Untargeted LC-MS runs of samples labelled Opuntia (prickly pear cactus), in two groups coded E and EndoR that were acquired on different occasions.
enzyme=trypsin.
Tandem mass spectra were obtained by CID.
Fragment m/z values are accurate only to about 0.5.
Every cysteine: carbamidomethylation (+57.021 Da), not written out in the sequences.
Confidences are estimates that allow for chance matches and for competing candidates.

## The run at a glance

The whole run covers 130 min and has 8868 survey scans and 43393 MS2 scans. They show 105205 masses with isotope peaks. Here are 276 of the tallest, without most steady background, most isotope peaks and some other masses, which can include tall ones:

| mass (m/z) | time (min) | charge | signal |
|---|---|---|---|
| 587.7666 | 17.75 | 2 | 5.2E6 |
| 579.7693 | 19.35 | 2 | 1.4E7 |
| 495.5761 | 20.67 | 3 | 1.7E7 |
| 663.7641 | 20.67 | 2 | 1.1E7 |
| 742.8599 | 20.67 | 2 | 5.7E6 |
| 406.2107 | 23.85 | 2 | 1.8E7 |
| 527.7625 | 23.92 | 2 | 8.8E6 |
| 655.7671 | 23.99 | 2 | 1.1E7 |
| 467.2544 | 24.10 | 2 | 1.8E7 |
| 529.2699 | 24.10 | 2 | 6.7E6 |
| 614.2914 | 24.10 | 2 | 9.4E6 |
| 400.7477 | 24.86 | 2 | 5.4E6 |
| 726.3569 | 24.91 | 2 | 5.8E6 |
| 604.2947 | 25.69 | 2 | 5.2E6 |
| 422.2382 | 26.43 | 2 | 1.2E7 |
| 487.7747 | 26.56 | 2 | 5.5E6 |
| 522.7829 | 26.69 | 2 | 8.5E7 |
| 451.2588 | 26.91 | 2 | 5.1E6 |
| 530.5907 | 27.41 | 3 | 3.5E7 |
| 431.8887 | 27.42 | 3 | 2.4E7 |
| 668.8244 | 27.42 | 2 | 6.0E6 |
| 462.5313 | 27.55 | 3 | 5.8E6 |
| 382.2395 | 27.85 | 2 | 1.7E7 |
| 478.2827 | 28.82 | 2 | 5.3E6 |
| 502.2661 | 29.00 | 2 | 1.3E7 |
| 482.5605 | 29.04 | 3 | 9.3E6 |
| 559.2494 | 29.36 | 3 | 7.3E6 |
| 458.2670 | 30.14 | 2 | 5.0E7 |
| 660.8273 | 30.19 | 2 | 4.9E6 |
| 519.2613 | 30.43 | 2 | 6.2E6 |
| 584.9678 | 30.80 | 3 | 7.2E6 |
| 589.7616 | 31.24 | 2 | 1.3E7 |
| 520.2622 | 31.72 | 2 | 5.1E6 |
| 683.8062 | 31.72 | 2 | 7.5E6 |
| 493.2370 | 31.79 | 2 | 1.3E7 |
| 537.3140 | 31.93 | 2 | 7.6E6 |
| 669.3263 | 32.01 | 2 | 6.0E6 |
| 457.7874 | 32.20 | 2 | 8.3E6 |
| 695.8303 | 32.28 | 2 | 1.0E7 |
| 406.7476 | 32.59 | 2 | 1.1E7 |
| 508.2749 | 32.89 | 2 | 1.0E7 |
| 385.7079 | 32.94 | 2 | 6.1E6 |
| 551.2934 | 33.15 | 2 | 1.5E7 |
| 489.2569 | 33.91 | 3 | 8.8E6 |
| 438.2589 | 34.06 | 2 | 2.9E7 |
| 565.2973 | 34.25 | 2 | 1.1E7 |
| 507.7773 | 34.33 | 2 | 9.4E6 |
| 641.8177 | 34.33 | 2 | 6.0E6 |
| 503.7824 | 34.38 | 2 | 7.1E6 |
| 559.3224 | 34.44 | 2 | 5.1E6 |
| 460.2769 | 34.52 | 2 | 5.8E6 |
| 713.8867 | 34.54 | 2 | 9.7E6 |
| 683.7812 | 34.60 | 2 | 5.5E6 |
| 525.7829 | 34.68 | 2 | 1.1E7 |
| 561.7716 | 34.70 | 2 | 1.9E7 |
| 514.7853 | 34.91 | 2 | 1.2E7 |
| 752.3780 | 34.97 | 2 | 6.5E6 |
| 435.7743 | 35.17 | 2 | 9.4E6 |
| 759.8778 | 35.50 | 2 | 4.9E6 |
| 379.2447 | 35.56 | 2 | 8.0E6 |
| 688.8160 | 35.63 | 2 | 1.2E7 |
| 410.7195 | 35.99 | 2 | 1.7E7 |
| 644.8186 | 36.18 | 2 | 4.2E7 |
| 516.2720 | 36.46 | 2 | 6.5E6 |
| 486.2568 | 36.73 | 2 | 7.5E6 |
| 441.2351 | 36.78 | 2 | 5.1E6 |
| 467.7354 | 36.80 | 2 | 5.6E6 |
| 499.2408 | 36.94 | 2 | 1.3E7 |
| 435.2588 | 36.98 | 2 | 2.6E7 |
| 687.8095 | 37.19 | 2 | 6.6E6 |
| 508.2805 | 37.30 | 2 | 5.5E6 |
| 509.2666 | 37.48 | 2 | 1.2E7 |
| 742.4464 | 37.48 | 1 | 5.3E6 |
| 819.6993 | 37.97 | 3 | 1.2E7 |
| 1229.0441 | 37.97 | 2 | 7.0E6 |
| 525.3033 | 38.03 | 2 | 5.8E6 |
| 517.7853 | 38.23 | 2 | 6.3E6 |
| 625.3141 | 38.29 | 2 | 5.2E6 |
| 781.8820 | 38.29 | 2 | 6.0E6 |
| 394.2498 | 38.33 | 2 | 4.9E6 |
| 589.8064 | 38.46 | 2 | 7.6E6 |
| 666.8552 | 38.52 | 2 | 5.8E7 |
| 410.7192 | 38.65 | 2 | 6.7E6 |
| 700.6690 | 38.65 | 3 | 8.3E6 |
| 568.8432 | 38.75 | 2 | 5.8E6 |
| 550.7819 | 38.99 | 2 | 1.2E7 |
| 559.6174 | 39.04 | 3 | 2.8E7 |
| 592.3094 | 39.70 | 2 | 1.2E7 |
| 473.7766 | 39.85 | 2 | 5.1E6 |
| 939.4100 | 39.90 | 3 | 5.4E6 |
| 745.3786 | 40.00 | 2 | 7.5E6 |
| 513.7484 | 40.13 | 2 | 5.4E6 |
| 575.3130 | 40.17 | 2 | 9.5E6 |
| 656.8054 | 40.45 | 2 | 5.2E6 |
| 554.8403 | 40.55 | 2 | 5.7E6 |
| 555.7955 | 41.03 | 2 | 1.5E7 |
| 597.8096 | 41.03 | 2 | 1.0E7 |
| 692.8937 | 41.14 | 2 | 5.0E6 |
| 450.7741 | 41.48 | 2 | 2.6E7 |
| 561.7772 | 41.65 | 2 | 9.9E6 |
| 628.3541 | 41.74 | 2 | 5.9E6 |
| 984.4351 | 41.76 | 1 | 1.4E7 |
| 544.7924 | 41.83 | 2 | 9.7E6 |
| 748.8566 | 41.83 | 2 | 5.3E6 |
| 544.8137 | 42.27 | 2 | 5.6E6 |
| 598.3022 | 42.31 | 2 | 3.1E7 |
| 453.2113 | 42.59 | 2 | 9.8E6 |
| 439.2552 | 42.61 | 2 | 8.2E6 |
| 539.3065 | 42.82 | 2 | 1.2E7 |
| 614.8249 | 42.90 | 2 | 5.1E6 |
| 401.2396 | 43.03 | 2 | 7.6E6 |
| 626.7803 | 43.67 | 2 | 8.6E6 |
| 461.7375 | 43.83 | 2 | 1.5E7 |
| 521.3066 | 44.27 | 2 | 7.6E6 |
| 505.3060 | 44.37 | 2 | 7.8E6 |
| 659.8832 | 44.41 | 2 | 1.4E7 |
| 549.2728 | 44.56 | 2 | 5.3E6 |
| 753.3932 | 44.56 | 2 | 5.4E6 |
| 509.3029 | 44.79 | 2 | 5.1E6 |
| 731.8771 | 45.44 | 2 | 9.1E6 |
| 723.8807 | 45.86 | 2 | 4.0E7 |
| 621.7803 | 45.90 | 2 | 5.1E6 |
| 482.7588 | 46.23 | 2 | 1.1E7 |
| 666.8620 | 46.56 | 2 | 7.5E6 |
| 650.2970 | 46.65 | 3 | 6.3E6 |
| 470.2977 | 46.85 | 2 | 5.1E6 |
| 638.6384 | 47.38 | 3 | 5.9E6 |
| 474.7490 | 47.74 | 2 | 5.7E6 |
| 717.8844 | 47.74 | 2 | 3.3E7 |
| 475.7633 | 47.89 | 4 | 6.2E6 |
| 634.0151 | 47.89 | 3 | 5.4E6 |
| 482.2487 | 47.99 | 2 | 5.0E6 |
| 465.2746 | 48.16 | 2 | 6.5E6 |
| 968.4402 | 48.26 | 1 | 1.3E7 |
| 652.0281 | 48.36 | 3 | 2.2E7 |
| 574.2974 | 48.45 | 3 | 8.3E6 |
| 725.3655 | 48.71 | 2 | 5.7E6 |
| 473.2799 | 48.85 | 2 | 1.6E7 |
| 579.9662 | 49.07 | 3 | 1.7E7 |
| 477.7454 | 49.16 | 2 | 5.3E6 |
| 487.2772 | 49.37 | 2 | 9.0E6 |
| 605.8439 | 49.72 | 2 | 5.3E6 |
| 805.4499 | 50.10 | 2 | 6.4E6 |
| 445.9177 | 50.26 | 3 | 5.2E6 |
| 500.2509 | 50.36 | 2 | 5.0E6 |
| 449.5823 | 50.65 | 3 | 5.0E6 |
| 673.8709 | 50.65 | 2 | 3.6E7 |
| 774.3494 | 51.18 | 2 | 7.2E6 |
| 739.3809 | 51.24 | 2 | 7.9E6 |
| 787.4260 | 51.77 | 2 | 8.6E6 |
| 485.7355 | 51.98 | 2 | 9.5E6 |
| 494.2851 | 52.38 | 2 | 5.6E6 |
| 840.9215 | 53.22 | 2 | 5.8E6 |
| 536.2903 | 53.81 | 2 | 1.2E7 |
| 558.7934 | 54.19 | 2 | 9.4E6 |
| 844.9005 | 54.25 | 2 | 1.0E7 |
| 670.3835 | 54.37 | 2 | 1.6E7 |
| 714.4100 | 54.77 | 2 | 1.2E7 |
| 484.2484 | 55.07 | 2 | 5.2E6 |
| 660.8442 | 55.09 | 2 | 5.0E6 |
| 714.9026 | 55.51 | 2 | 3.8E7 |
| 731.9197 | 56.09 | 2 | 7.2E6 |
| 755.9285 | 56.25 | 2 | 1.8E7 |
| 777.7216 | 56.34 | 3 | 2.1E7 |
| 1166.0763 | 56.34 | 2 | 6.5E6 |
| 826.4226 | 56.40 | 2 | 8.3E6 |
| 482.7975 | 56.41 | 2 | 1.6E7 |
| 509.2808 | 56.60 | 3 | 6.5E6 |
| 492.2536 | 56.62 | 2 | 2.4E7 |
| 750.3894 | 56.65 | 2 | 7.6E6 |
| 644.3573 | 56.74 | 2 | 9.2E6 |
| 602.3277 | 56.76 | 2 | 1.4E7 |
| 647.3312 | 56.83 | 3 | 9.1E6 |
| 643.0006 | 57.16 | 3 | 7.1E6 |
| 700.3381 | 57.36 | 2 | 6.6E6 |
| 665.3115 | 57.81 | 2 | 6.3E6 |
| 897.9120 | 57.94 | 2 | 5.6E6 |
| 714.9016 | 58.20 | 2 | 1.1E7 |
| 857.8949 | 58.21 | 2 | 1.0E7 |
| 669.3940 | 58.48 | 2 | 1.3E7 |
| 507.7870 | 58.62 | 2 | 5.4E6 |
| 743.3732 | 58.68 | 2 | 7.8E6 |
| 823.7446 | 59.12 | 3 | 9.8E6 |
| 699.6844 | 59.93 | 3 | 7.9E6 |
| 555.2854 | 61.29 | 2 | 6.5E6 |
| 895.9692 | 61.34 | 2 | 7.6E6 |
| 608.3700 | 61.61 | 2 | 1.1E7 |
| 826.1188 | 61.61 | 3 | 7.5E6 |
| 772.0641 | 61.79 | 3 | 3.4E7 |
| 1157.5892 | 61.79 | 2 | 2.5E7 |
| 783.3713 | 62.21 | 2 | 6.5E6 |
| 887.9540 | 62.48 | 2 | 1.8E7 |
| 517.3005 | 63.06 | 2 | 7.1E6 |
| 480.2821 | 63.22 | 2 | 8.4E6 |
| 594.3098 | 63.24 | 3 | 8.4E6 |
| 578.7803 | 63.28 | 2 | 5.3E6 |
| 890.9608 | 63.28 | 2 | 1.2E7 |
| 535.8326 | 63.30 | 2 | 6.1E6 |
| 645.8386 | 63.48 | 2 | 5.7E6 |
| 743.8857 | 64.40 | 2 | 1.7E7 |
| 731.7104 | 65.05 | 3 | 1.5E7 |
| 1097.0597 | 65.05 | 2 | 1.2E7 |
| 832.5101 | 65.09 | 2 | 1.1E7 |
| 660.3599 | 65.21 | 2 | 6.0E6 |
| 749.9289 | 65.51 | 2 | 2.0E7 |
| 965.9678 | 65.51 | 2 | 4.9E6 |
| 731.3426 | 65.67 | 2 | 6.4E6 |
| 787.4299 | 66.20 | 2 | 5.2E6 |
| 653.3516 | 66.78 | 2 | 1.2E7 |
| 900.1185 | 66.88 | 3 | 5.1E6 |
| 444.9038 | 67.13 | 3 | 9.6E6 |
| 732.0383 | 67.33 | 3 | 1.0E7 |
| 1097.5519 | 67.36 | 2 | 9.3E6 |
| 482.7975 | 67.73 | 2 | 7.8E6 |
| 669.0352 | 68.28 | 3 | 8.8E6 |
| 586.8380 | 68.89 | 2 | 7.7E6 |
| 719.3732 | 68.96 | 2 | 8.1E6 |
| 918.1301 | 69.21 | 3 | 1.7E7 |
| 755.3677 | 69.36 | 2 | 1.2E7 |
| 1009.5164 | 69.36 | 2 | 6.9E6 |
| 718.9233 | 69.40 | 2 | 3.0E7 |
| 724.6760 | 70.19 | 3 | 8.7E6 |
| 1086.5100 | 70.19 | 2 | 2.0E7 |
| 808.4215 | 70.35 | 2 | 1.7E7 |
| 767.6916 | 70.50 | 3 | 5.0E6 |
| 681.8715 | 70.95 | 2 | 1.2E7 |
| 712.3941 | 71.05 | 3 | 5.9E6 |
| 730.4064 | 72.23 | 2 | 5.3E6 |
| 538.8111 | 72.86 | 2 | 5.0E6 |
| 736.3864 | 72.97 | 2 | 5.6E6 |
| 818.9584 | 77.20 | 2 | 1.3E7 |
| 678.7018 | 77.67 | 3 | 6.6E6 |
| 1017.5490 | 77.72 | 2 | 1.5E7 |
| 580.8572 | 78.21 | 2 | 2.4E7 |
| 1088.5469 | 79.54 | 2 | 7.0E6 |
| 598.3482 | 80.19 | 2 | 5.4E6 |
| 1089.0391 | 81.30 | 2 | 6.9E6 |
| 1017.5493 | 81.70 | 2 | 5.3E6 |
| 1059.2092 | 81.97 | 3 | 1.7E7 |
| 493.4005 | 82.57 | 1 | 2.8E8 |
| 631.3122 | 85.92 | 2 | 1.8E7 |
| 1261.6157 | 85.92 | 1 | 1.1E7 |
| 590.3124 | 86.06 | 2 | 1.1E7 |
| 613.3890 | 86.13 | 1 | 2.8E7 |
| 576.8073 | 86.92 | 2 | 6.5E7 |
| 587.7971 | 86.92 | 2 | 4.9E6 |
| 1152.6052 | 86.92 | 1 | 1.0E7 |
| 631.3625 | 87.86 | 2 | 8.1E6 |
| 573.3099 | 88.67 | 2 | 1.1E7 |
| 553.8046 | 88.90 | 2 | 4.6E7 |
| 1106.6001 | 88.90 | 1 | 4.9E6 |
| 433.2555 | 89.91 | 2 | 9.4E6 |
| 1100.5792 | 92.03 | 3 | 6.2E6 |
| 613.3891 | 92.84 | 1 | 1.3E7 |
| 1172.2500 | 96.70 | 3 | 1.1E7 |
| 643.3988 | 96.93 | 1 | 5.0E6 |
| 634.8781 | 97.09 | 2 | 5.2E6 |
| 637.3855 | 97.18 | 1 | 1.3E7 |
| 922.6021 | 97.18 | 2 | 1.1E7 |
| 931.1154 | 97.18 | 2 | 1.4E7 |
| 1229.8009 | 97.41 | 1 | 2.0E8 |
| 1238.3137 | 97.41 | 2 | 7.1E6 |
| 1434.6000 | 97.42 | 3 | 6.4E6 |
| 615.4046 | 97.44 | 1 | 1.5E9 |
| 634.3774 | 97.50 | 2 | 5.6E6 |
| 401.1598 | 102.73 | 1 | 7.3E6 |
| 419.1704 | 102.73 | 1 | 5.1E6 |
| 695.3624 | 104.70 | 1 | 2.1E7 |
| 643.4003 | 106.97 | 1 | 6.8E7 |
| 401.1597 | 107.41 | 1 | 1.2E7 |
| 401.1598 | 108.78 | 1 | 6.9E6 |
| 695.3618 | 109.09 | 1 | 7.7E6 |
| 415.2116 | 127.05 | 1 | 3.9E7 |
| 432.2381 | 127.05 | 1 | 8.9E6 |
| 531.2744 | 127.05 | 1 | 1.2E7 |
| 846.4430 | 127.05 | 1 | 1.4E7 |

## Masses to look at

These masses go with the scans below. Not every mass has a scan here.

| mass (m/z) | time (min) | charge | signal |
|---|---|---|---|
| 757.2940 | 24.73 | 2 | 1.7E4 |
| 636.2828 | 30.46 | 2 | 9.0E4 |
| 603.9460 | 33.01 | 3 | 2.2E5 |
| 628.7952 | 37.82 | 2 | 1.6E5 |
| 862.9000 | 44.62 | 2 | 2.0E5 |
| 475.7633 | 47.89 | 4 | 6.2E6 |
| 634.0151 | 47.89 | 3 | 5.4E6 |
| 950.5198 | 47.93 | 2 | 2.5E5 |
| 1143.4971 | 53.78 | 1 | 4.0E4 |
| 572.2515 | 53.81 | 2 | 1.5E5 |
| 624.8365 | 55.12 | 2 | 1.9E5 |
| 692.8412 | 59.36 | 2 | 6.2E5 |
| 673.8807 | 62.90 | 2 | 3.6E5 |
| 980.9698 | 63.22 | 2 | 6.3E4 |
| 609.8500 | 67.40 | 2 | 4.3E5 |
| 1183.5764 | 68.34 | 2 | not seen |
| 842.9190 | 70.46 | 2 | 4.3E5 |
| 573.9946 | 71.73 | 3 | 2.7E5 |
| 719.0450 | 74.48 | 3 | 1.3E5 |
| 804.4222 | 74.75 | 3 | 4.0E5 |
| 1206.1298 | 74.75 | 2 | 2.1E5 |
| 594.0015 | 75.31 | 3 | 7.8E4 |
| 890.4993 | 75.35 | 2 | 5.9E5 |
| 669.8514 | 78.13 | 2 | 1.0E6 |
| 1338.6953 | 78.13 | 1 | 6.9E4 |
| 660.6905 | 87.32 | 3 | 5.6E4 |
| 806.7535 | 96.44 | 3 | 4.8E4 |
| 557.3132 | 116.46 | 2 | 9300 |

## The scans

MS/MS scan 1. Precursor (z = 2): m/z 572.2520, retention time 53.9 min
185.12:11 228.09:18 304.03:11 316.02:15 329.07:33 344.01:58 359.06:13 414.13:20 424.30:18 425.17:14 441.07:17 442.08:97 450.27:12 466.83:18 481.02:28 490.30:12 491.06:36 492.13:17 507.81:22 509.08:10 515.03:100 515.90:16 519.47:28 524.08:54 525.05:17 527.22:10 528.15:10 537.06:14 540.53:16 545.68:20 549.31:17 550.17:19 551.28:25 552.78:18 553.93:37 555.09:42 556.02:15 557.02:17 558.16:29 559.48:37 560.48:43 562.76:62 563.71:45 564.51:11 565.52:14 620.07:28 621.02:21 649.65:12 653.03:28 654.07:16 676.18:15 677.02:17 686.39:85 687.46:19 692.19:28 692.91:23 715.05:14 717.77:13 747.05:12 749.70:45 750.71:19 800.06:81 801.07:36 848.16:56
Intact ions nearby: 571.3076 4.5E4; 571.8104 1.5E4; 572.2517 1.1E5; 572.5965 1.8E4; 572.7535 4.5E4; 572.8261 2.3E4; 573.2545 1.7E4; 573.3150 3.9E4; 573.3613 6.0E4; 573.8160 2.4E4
Explained peaks: 304.03 [y2], 316.02 [a3], 344.01 [b3], 450.27 [y7++], 491.06 [b4], 507.81 [y8++], 524.08 [y4], 525.05 [y4 iso1], 562.76 [prec-H2O++], 620.07 [b5], 653.03 [y5], 800.06 [y6], 801.07 [y6 iso1]
Peptide matches: {"[+42.0106]-SDVFEGYER": "99%"}

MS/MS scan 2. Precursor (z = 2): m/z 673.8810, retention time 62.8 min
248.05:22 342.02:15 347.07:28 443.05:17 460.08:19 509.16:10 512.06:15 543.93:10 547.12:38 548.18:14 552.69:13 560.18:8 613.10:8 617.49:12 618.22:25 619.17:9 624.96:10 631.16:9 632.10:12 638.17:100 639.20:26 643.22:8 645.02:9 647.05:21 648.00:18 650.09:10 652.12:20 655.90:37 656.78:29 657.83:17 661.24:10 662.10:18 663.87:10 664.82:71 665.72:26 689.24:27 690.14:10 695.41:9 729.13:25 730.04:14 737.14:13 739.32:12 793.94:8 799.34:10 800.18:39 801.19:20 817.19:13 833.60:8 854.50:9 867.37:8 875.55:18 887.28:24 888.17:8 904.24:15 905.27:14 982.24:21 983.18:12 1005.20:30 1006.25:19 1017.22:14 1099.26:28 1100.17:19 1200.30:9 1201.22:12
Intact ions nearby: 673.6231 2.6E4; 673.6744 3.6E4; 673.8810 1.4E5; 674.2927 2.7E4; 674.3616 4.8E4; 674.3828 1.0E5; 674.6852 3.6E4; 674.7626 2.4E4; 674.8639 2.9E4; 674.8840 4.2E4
Explained peaks: 248.05 [y2], 342.02 [b3], 347.07 [y3], 443.05 [b4], 460.08 [y4], 512.06 [b5-H2O], 547.12 [y5], 548.18 [y5 iso1], 552.69 [y11++], 618.22 [y6], 619.17 [y6 iso1], 664.82 [prec-H2O++], 689.24 [y7], 690.14 [y7 iso1], 729.13 [b7], 730.04 [b7 iso1], 800.18 [b8], 801.19 [b8 iso1], 817.19 [y8], 887.28 [b9], 888.17 [b9 iso1], 904.24 [y9], 982.24 [b10-H2O], 983.18 [b10-H2O iso1], 1005.20 [y10], 1006.25 [y10 iso1]
Peptide matches: {"[+27.9949]-TLVTSQAASLVTK": "90%"}

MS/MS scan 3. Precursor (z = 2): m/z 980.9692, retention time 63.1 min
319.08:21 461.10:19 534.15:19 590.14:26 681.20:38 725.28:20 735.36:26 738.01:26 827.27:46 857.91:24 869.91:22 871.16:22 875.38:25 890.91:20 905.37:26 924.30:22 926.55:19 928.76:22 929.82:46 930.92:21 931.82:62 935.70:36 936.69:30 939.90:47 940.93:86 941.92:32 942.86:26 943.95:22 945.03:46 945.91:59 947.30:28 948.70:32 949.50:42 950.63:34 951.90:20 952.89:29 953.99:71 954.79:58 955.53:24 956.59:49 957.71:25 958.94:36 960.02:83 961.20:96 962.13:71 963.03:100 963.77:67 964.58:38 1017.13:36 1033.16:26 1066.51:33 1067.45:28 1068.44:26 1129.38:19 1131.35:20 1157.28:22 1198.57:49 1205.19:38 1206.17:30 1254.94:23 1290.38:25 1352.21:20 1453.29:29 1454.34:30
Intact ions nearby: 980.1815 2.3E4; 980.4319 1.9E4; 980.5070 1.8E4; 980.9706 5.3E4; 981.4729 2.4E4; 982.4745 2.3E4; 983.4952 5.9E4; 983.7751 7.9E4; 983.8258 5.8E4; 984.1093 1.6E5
Explained peaks: 319.08 [y3], 461.10 [y5], 590.14 [y6], 926.55 [b9-H2O]
Peptide matches: {"GFGFVTM[+15.9949]STAQEVEAAATK": "90%"}

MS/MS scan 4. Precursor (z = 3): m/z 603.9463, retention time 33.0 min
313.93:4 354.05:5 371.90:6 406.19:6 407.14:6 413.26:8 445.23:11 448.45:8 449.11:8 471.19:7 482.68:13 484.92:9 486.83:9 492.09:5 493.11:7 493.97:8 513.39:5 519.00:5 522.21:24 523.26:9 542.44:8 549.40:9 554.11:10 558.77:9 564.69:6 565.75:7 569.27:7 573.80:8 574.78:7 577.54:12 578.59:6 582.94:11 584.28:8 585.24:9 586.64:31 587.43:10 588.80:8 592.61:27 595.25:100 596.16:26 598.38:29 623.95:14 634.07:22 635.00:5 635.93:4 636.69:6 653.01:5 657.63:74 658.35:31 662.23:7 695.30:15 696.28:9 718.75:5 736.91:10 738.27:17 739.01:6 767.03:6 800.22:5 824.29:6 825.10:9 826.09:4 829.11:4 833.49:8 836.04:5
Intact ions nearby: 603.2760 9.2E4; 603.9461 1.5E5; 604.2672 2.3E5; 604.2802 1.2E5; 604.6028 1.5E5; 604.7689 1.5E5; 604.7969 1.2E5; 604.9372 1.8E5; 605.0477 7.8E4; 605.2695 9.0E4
Explained peaks: 413.26 [b8++], 522.21 [b10++], 658.35 [y11++], 662.23 [b7]
Peptide matches: {"AIHTAPAYAM[+15.9949]NDEFSR": "90%"}

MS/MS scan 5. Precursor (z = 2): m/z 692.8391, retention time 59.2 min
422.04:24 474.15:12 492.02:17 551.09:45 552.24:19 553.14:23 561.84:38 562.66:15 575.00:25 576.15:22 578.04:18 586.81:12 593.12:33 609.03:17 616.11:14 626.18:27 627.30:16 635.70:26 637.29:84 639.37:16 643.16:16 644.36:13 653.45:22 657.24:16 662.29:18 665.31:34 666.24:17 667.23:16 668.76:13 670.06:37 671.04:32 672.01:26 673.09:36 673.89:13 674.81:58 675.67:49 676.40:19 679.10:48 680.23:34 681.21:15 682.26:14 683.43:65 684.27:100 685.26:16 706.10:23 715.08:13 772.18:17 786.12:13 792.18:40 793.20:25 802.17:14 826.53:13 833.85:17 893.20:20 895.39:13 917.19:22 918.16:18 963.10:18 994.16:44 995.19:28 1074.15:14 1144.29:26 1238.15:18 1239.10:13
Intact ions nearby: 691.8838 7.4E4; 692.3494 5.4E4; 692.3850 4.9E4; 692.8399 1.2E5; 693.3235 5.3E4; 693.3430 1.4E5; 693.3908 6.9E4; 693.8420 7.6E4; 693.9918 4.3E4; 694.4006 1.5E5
Explained peaks: 422.04 [y3], 474.15 [b4-H2O], 492.02 [b4], 551.09 [y4], 552.24 [y4 iso1], 561.84 [y9++], 575.00 [b5-H2O], 593.12 [b5], 679.10 [y5], 683.43 [prec-H2O++], 706.10 [b6], 792.18 [y6], 793.20 [y6 iso1], 893.20 [y7], 963.10 [b8], 994.16 [y8], 995.19 [y8 iso1]
Peptide matches: {"DFQTTLQEFQK": "99%"}

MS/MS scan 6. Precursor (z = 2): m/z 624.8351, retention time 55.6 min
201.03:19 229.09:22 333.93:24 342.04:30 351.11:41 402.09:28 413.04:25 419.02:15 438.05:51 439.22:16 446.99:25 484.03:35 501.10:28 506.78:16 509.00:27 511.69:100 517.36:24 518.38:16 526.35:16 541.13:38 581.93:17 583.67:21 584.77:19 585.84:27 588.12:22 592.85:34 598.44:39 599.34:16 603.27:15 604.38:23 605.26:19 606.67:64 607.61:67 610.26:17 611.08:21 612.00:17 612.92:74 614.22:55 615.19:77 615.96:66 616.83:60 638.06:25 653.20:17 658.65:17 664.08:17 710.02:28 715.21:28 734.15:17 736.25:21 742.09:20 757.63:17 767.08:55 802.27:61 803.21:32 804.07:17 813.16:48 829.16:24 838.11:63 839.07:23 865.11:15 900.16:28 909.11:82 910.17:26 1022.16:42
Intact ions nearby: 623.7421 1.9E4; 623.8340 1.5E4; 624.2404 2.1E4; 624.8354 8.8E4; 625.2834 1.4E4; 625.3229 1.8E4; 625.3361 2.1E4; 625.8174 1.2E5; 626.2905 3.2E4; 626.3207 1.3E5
Explained peaks: 333.93 [b3], 402.09 [y3], 419.02 [a4], 446.99 [b4], 501.10 [y4], 614.22 [y5], 715.21 [y6], 802.27 [y7], 803.21 [y7 iso1], 829.16 [b8-H2O]
Peptide matches: {"M[+15.9949]EGLSTLVNLR": "98%"}

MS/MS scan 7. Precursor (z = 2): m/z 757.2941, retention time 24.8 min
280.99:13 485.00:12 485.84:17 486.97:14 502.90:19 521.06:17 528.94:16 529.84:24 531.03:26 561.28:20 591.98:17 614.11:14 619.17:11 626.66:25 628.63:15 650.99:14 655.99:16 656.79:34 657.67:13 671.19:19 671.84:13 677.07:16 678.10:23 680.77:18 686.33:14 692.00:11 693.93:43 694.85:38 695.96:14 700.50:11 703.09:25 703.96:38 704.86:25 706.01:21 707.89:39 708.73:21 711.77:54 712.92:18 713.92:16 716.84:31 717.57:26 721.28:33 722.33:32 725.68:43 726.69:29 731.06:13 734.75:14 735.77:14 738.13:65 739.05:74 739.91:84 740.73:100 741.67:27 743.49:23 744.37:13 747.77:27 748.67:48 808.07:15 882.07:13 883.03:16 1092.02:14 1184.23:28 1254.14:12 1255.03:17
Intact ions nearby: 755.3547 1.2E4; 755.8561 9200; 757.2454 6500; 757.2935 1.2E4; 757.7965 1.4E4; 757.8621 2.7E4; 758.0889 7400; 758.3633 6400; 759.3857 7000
Explained peaks: 521.06 [y4], 700.50 [y11++], 748.67 [prec-H2O++]
Peptide matches: {"NFCEEQNADACR": "90%"}

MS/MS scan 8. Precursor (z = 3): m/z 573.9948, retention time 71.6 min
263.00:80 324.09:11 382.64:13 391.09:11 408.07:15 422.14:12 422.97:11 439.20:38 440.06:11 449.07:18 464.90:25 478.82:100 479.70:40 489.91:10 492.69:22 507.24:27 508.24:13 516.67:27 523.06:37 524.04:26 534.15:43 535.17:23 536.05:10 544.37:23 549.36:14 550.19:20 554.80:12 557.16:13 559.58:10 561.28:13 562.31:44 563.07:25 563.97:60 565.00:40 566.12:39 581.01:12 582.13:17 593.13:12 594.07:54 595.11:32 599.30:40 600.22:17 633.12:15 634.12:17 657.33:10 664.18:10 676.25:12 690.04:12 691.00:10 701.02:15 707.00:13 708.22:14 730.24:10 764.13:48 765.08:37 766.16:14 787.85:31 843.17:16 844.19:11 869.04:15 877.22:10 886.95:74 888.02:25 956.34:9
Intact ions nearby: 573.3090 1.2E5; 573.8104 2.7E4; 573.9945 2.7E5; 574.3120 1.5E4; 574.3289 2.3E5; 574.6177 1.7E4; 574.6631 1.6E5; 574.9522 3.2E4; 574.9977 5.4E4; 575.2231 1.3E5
Explained peaks: 382.64 [y7++], 408.07 [y3], 422.14 [b7++], 439.20 [y8++], 478.82 [b8++], 507.24 [b9++], 523.06 [y4], 544.37 [y10++], 563.97 [b10++], 594.07 [y5], 599.30 [b11++], 633.12 [b5], 730.24 [b6 or b13++], 764.13 [y7], 787.85 [b14++], 877.22 [y8], 956.34 [b8]
Peptide matches: {"VKEYLPILGLADFNK": "99%"}

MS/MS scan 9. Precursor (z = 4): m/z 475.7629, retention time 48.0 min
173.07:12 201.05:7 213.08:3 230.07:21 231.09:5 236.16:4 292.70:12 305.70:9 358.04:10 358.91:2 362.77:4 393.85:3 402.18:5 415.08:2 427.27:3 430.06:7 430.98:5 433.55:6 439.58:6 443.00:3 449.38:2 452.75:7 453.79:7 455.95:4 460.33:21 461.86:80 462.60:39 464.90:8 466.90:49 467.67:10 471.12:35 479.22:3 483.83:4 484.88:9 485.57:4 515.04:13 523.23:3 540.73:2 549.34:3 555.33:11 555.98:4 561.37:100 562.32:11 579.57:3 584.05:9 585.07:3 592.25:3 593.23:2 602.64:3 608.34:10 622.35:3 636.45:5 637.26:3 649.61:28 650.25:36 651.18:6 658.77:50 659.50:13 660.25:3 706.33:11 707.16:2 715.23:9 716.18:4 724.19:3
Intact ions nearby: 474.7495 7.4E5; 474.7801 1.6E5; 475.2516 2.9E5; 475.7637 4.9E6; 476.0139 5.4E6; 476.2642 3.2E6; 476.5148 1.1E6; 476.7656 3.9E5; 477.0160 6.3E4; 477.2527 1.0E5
Explained peaks: 173.07 [a2], 201.05 [b2], 230.07 [y2], 292.70 [y5++], 358.04 [y3], 358.91 [y3 iso1], 430.06 [b4], 471.12 [y4], 515.04 [b9++ or b14+++], 608.34 [b11++], 649.61 [b12-H2O++], 658.77 [b12++], 706.33 [b13-H2O++], 715.23 [b13++]
Peptide matches: {"SLNDHHVLLEGTLLKPN": "99%"}

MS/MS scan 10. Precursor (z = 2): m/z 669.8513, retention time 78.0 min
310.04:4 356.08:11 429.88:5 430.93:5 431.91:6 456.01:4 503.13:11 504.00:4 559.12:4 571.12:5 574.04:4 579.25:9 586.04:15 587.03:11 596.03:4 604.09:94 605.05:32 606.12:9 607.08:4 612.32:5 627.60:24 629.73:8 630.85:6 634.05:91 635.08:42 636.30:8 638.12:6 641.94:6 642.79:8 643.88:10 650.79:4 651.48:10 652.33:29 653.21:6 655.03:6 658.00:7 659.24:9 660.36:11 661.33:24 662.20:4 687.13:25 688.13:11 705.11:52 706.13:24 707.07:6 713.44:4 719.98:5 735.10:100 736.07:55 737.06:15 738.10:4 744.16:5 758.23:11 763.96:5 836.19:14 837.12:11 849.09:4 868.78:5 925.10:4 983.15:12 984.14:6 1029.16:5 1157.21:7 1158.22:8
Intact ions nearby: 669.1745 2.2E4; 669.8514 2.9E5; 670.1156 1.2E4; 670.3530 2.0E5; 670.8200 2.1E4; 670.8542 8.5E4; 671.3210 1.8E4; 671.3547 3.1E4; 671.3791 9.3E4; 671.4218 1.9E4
Explained peaks: 310.04 [y2], 356.08 [b3], 503.13 [b4], 504.00 [b4 iso1], 586.04 [b5-H2O], 604.09 [b5], 605.05 [b5 iso1], 634.05 [y6], 635.08 [y6 iso1], 687.13 [b6-H2O], 688.13 [b6-H2O iso1], 705.11 [b6], 706.13 [b6 iso1], 735.10 [y7], 736.07 [y7 iso1], 836.19 [y8], 983.15 [y9], 984.14 [y9 iso1]
Peptide matches: {"ELLFTTPGGLQY": "98%"}

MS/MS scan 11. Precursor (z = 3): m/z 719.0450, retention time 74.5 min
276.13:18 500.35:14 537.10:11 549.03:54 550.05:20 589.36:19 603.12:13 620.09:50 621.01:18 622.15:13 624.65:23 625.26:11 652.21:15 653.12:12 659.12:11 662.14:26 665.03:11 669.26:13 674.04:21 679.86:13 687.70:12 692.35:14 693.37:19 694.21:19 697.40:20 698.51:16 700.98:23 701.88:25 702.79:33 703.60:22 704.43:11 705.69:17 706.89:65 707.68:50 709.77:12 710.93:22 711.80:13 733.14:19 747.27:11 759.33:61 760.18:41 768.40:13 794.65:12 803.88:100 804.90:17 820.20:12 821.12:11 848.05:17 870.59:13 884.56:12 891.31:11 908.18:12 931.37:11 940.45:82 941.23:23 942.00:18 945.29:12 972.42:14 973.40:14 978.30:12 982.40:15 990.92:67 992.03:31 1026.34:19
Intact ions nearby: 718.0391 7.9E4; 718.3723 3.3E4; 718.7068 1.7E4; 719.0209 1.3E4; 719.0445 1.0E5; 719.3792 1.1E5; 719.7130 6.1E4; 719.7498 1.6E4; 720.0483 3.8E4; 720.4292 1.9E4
Explained peaks: 276.13 [y2], 549.03 [y4], 550.05 [y4 iso1], 589.36 [b12++], 603.12 [y5-NH3], 620.09 [y5], 621.01 [y5 iso1], 624.65 [b13++], 702.79 [b15-H2O++], 733.14 [y6], 747.27 [b8-H2O], 759.33 [b16-H2O++], 768.40 [b16++], 803.88 [b17++], 820.20 [y7], 940.45 [b19++], 978.30 [y9], 990.92 [b20++]
Peptide matches: {"LSIGHGEAEALVASSIACLTR": "90%"}

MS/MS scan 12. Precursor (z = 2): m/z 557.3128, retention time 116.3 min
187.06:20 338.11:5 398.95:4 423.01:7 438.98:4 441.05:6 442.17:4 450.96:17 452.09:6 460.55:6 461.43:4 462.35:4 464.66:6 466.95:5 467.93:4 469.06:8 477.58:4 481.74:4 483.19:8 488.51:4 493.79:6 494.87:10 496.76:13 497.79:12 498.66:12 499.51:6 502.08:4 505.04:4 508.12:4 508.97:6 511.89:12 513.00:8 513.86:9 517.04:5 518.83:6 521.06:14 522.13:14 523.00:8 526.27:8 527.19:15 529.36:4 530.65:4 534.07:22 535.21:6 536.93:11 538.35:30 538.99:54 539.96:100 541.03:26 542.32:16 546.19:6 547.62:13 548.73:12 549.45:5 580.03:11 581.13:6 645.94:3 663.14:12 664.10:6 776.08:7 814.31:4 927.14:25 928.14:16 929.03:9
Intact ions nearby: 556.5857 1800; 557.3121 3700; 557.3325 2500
Explained peaks: 187.06 [y2], 338.11 [b3], 423.01 [a4], 450.96 [b4], 452.09 [b4 iso1], 534.07 [y5], 535.21 [y5 iso1], 580.03 [b5], 663.14 [y6], 664.10 [y6 iso1], 776.08 [y7], 814.31 [b7], 927.14 [b8], 928.14 [b8 iso1]
Peptide matches: {"[-17.0265]-QLILESFLPA": "90%"}

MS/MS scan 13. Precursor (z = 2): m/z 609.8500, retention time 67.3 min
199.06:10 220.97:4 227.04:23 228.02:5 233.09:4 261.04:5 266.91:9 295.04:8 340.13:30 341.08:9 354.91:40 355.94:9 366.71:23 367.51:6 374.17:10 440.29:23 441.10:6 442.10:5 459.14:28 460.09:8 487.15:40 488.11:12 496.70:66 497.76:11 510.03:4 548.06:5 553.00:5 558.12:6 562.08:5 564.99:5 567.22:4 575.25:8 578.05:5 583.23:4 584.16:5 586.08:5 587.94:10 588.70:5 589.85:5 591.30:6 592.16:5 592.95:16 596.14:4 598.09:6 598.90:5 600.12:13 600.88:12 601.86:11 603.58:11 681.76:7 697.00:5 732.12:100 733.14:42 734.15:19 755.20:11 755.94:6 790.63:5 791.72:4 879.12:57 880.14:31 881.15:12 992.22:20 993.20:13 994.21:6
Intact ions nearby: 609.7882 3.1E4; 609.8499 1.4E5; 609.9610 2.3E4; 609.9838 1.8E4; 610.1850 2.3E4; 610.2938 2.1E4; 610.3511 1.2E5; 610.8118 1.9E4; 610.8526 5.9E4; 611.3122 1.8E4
Explained peaks: 199.06 [a2], 227.04 [b2], 340.13 [b3], 366.71 [y6++], 440.29 [y7++], 459.14 [a4], 487.15 [b4], 488.11 [b4 iso1], 496.70 [y8++], 584.16 [b5], 732.12 [y6], 733.14 [y6 iso1], 879.12 [y7], 880.14 [y7 iso1], 992.22 [y8], 993.20 [y8 iso1]
Peptide matches: {"LLLFPIM[+15.9949]EAR": "98%"}

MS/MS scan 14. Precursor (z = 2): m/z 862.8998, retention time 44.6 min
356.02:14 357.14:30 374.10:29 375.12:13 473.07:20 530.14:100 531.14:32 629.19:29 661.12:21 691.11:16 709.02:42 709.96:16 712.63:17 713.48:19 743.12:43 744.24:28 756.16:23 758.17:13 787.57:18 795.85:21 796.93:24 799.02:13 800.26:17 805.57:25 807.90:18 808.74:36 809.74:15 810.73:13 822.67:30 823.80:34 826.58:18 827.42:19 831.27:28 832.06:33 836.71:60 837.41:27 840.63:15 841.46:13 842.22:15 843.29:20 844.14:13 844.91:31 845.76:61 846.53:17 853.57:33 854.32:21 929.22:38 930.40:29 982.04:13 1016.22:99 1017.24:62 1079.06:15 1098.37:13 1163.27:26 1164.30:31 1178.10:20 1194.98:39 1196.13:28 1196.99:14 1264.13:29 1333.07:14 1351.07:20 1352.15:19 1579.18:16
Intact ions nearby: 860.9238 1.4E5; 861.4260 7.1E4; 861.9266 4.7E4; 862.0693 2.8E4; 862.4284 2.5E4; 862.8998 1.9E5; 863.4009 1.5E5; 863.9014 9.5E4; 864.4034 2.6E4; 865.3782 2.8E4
Explained peaks: 356.02 [y3-H2O], 374.10 [y3], 473.07 [y4], 530.14 [y5], 531.14 [y5 iso1], 629.19 [y6], 691.11 [b6-H2O], 709.02 [b6], 709.96 [b6 iso1], 712.63 [y13++], 743.12 [y7], 795.85 [b7], 853.57 [prec-H2O++], 929.22 [y9], 982.04 [b9], 1016.22 [y10], 1017.24 [y10 iso1], 1079.06 [b10-NH3], 1163.27 [y11], 1178.10 [b11-NH3]
Peptide matches: {"DGQCTFSADNVGVQVK": "99%"}

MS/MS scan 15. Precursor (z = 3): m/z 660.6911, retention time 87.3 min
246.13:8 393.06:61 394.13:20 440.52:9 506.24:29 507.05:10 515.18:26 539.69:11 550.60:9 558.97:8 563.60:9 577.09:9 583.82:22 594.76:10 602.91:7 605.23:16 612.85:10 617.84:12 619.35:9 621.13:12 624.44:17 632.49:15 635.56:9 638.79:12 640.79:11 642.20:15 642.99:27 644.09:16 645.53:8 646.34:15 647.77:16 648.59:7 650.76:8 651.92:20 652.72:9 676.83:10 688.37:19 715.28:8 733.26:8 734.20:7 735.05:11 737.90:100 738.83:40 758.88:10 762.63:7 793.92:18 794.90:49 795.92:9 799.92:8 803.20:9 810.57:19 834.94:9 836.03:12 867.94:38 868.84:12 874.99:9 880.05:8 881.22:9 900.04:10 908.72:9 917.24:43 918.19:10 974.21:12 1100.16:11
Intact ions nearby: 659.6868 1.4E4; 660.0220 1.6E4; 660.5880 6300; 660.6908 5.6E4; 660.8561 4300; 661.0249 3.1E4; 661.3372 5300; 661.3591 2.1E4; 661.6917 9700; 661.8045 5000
Explained peaks: 246.13 [y2], 393.06 [y3], 394.13 [y3 iso1], 506.24 [y4], 507.05 [y4 iso1], 515.18 [b9++], 550.60 [b10++], 605.23 [y5], 688.37 [b12++], 715.28 [y6-H2O], 733.26 [y6], 737.90 [b13++], 794.90 [b14++], 867.94 [b15++], 917.24 [b16++]
Peptide matches: {"VLM[+15.9949]ENLAIEAFQVLM[+15.9949]VK": "99%"}

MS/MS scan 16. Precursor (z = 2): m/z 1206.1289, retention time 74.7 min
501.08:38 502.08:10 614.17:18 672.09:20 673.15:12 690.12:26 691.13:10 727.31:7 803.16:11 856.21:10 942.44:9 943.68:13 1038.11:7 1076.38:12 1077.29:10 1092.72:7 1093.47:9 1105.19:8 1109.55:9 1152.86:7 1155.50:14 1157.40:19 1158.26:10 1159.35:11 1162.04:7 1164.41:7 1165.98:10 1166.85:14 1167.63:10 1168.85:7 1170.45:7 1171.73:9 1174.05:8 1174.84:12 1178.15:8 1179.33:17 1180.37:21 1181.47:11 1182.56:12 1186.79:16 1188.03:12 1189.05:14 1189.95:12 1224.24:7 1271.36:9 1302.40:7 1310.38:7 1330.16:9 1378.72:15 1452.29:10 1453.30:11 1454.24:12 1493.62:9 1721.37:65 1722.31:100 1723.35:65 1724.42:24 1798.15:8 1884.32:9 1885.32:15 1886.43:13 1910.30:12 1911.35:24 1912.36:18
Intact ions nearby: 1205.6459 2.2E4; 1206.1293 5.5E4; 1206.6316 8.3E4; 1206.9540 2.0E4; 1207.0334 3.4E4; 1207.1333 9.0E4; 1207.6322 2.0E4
Explained peaks: 727.31 [y13++], 1093.47 [y20++], 1189.05 [b11], 1189.95 [b11 iso1], 1722.31 [y16], 1723.35 [y16 iso1], 1798.15 [b16], 1885.32 [y17], 1886.43 [y17 iso1], 1911.35 [b17], 1912.36 [b17 iso1]
Peptide matches: {"LLTQAYPTANDFGYEILPSAVK": "90%"}

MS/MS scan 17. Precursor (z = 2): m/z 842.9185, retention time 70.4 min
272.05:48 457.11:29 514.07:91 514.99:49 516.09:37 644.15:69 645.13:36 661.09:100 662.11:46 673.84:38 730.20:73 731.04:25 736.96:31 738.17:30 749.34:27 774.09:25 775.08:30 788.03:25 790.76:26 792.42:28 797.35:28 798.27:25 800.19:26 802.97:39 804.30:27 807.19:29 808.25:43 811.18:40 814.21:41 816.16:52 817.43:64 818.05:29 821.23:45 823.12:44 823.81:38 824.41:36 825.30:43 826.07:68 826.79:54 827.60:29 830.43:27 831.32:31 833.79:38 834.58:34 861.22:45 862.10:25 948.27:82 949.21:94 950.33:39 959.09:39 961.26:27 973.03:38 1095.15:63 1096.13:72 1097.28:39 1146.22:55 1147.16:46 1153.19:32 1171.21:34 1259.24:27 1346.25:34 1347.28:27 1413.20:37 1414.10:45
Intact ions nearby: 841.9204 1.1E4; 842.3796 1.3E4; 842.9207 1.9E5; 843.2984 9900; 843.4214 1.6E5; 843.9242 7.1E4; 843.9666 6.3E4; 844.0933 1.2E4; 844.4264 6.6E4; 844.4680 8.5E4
Explained peaks: 272.05 [y2], 457.11 [y4], 514.07 [y5], 661.09 [y6], 662.11 [y6 iso1], 736.96 [b8], 774.09 [y7], 792.42 [y16++], 833.79 [prec-H2O++], 861.22 [y8], 862.10 [y8 iso1], 948.27 [y9], 1095.15 [y10], 1171.21 [b12]
Peptide matches: {"TSSSGGLFSSLFGGQPR": "99%"}

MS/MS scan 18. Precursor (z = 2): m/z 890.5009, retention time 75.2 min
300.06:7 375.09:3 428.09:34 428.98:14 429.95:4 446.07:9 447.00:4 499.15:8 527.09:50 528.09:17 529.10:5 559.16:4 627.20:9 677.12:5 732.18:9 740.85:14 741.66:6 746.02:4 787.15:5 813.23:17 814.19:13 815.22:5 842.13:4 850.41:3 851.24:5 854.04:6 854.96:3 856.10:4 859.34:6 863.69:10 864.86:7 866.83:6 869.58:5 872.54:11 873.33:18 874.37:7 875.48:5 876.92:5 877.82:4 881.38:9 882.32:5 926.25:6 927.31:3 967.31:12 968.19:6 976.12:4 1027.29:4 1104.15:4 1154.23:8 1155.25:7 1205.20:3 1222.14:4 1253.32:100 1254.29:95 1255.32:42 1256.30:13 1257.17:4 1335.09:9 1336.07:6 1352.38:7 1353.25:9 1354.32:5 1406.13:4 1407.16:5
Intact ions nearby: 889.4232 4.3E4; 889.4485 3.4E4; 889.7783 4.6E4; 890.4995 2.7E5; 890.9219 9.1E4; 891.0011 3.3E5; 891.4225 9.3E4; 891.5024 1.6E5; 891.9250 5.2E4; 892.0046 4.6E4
Explained peaks: 300.06 [b2], 428.09 [b3], 428.98 [b3 iso1], 499.15 [a4], 527.09 [b4], 528.09 [b4 iso1], 627.20 [y11++], 740.85 [y13++], 813.23 [y7], 881.38 [prec-H2O++], 926.25 [y8], 927.31 [y8 iso1], 967.31 [b8], 968.19 [b8 iso1], 1027.29 [y9], 1253.32 [y11], 1254.29 [y11 iso1]
Peptide matches: {"LWQVPETLPEEVLVK": "90%"}

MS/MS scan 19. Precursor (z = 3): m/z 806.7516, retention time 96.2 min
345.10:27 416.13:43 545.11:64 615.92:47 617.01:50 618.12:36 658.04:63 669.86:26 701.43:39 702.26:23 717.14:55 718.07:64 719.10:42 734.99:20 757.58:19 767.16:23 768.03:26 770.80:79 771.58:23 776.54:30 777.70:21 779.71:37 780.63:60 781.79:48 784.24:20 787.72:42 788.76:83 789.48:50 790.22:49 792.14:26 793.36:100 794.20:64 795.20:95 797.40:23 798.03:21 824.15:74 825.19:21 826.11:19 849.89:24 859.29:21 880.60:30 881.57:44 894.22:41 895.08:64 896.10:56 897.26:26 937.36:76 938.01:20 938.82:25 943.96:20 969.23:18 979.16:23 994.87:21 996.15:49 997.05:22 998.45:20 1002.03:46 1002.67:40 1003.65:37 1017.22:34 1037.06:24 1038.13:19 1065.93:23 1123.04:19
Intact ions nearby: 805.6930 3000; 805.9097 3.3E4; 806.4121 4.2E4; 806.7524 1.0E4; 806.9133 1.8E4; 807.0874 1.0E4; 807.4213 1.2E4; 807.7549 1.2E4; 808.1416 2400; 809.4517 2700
Explained peaks: 345.10 [y3], 416.13 [y4], 545.11 [y5], 658.04 [y6], 701.43 [y12++], 824.15 [b14++], 880.60 [b15++], 937.36 [b16++], 1002.03 [b17++], 1017.22 [b9], 1065.93 [b19++]
Peptide matches: {"WADSPISM[+15.9949]LPIYQELIEAGLR": "90%"}

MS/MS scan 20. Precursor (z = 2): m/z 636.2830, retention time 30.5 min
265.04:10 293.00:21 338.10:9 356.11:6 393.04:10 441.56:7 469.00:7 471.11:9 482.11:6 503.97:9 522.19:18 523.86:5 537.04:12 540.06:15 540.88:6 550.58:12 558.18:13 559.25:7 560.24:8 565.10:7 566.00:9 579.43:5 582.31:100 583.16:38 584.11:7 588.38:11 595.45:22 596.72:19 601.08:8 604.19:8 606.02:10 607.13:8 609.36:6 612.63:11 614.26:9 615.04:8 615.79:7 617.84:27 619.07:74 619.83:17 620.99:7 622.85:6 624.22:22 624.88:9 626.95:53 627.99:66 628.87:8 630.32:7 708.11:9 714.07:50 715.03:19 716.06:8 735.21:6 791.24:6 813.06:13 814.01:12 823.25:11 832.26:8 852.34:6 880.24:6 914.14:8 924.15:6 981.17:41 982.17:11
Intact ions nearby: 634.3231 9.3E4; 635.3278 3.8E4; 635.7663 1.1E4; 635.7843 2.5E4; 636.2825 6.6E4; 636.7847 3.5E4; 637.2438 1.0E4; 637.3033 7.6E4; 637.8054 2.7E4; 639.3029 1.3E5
Explained peaks: 338.10 [y2], 522.19 [y8++], 540.06 [b5-H2O], 540.88 [b5-H2O iso1], 558.18 [b5], 627.99 [prec-NH3++], 714.07 [y5], 715.03 [y5 iso1], 813.06 [y6], 914.14 [y7]
Peptide matches: {"LDETVSCEYR": "99%"}

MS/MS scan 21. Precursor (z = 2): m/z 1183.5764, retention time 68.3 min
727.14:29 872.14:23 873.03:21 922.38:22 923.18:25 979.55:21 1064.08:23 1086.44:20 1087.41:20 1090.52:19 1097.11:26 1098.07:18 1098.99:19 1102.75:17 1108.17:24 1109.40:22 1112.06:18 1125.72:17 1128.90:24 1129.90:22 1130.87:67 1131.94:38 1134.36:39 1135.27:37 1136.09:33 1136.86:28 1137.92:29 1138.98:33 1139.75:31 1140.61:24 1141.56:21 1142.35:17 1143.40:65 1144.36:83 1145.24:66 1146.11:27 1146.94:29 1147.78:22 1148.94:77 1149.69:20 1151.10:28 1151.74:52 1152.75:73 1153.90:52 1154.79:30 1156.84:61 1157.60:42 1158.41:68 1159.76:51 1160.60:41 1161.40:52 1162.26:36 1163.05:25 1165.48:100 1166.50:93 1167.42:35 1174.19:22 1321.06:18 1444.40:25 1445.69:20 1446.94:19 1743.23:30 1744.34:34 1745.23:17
Explained peaks: 727.14 [y6], 922.38 [b9], 923.18 [y17++], 979.55 [b10 or y18++], 1086.44 [y9], 1165.48 [b12], 1166.50 [b12 iso1]
Peptide matches: {"GFGFITPSDGGEDLFVHQSSIR": "90%"}

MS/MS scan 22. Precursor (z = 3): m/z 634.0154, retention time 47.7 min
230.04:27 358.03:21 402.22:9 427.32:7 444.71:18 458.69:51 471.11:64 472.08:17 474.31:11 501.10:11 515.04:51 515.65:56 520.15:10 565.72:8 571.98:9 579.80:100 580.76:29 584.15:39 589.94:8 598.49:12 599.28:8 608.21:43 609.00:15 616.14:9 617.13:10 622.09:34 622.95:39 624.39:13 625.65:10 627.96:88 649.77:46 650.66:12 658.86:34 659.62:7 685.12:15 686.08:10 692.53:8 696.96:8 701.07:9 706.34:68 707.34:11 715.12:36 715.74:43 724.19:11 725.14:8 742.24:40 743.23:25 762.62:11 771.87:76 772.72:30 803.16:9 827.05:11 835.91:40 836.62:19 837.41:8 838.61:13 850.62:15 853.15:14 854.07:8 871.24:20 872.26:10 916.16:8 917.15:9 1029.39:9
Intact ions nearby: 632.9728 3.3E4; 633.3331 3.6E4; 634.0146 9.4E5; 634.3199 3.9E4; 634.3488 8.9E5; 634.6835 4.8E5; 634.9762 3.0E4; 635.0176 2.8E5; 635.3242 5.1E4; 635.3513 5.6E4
Same neutral mass as scan 9, at another charge and at about the same time. The peaks in common include scan 9's b11++, b12++, y2, y3 and y4.
Explained peaks: 230.04 [y2], 358.03 [y3], 402.22 [b7++], 427.32 [y8-H2O++], 458.69 [b8++], 471.11 [y4], 472.08 [y4 iso1], 515.65 [b9++], 579.80 [b10++], 584.15 [y5], 589.94 [y11-H2O++ or b16+++], 608.21 [b11++], 627.96 [prec-H2O+++], 649.77 [b12-H2O++], 658.86 [b12++], 685.12 [y6], 706.34 [b13-H2O++], 715.74 [b13++], 724.19 [y7-H2O], 742.24 [y7], 771.87 [b14++], 803.16 [b7], 835.91 [b15++], 850.62 [y15++], 871.24 [y8], 872.26 [y8 iso1], 916.16 [b8], 1029.39 [b9]
Peptide matches: {"SLNDHHVLLEGTLLKPN": "99%"}

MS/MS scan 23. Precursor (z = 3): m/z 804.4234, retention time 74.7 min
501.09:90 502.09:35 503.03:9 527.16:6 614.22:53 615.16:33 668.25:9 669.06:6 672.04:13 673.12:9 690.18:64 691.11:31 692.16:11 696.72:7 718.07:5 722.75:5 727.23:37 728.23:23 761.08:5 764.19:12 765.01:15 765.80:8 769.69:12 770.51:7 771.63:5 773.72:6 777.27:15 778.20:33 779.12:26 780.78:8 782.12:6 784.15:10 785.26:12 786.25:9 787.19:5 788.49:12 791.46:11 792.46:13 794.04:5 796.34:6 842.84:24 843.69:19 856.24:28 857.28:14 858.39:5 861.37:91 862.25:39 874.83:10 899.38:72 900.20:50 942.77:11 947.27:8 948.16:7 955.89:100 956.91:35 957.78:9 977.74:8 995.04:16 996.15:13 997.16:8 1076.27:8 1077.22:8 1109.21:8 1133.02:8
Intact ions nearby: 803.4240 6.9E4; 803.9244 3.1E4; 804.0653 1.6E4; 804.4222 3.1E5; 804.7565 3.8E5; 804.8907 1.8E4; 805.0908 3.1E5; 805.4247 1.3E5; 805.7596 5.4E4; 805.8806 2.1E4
Explained peaks: 501.09 [y5], 502.09 [y5 iso1], 527.16 [b5], 614.22 [y6], 668.25 [b12++], 690.18 [b6], 691.11 [b6 iso1], 696.72 [b13++], 727.23 [y7], 728.23 [y7 iso1], 778.20 [b14++], 842.84 [b15++], 856.24 [y8], 857.28 [y8 iso1], 861.37 [y16++], 899.38 [b16++], 942.77 [y17++], 955.89 [b17++], 1076.27 [y10], 1133.02 [b21++]
Peptide matches: {"LLTQAYPTANDFGYEILPSAVK": "90%"}

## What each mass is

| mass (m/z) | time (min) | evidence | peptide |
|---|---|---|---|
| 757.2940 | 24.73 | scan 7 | NFCEEQNADACR |
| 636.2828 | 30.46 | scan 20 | LDETVSCEYR |
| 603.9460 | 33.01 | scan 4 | AIHTAPAYAM[+15.9949]NDEFSR |
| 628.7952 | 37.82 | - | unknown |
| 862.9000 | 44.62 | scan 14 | DGQCTFSADNVGVQVK |
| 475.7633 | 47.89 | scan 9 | SLNDHHVLLEGTLLKPN |
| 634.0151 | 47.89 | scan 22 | SLNDHHVLLEGTLLKPN |
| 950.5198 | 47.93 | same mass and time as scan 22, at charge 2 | SLNDHHVLLEGTLLKPN |
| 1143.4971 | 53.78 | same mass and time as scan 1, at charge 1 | [+42.0106]-SDVFEGYER |
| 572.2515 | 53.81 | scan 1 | [+42.0106]-SDVFEGYER |
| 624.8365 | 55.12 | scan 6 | M[+15.9949]EGLSTLVNLR |
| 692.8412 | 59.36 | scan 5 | DFQTTLQEFQK |
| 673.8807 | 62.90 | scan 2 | [+27.9949]-TLVTSQAASLVTK |
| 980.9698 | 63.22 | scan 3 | GFGFVTM[+15.9949]STAQEVEAAATK |
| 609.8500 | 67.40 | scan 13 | LLLFPIM[+15.9949]EAR |
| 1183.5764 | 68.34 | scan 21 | GFGFITPSDGGEDLFVHQSSIR |
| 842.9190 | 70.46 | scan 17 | TSSSGGLFSSLFGGQPR |
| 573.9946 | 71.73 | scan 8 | VKEYLPILGLADFNK |
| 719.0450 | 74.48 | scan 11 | LSIGHGEAEALVASSIACLTR |
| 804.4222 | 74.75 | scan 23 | LLTQAYPTANDFGYEILPSAVK |
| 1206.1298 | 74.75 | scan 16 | LLTQAYPTANDFGYEILPSAVK |
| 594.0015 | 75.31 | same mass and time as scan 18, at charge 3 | LWQVPETLPEEVLVK |
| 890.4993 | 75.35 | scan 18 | LWQVPETLPEEVLVK |
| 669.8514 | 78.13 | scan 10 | ELLFTTPGGLQY |
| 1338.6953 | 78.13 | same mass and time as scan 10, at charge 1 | ELLFTTPGGLQY |
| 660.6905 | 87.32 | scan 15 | VLM[+15.9949]ENLAIEAFQVLM[+15.9949]VK |
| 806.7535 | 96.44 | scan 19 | WADSPISM[+15.9949]LPIYQELIEAGLR |
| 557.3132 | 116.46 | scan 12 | [-17.0265]-QLILESFLPA |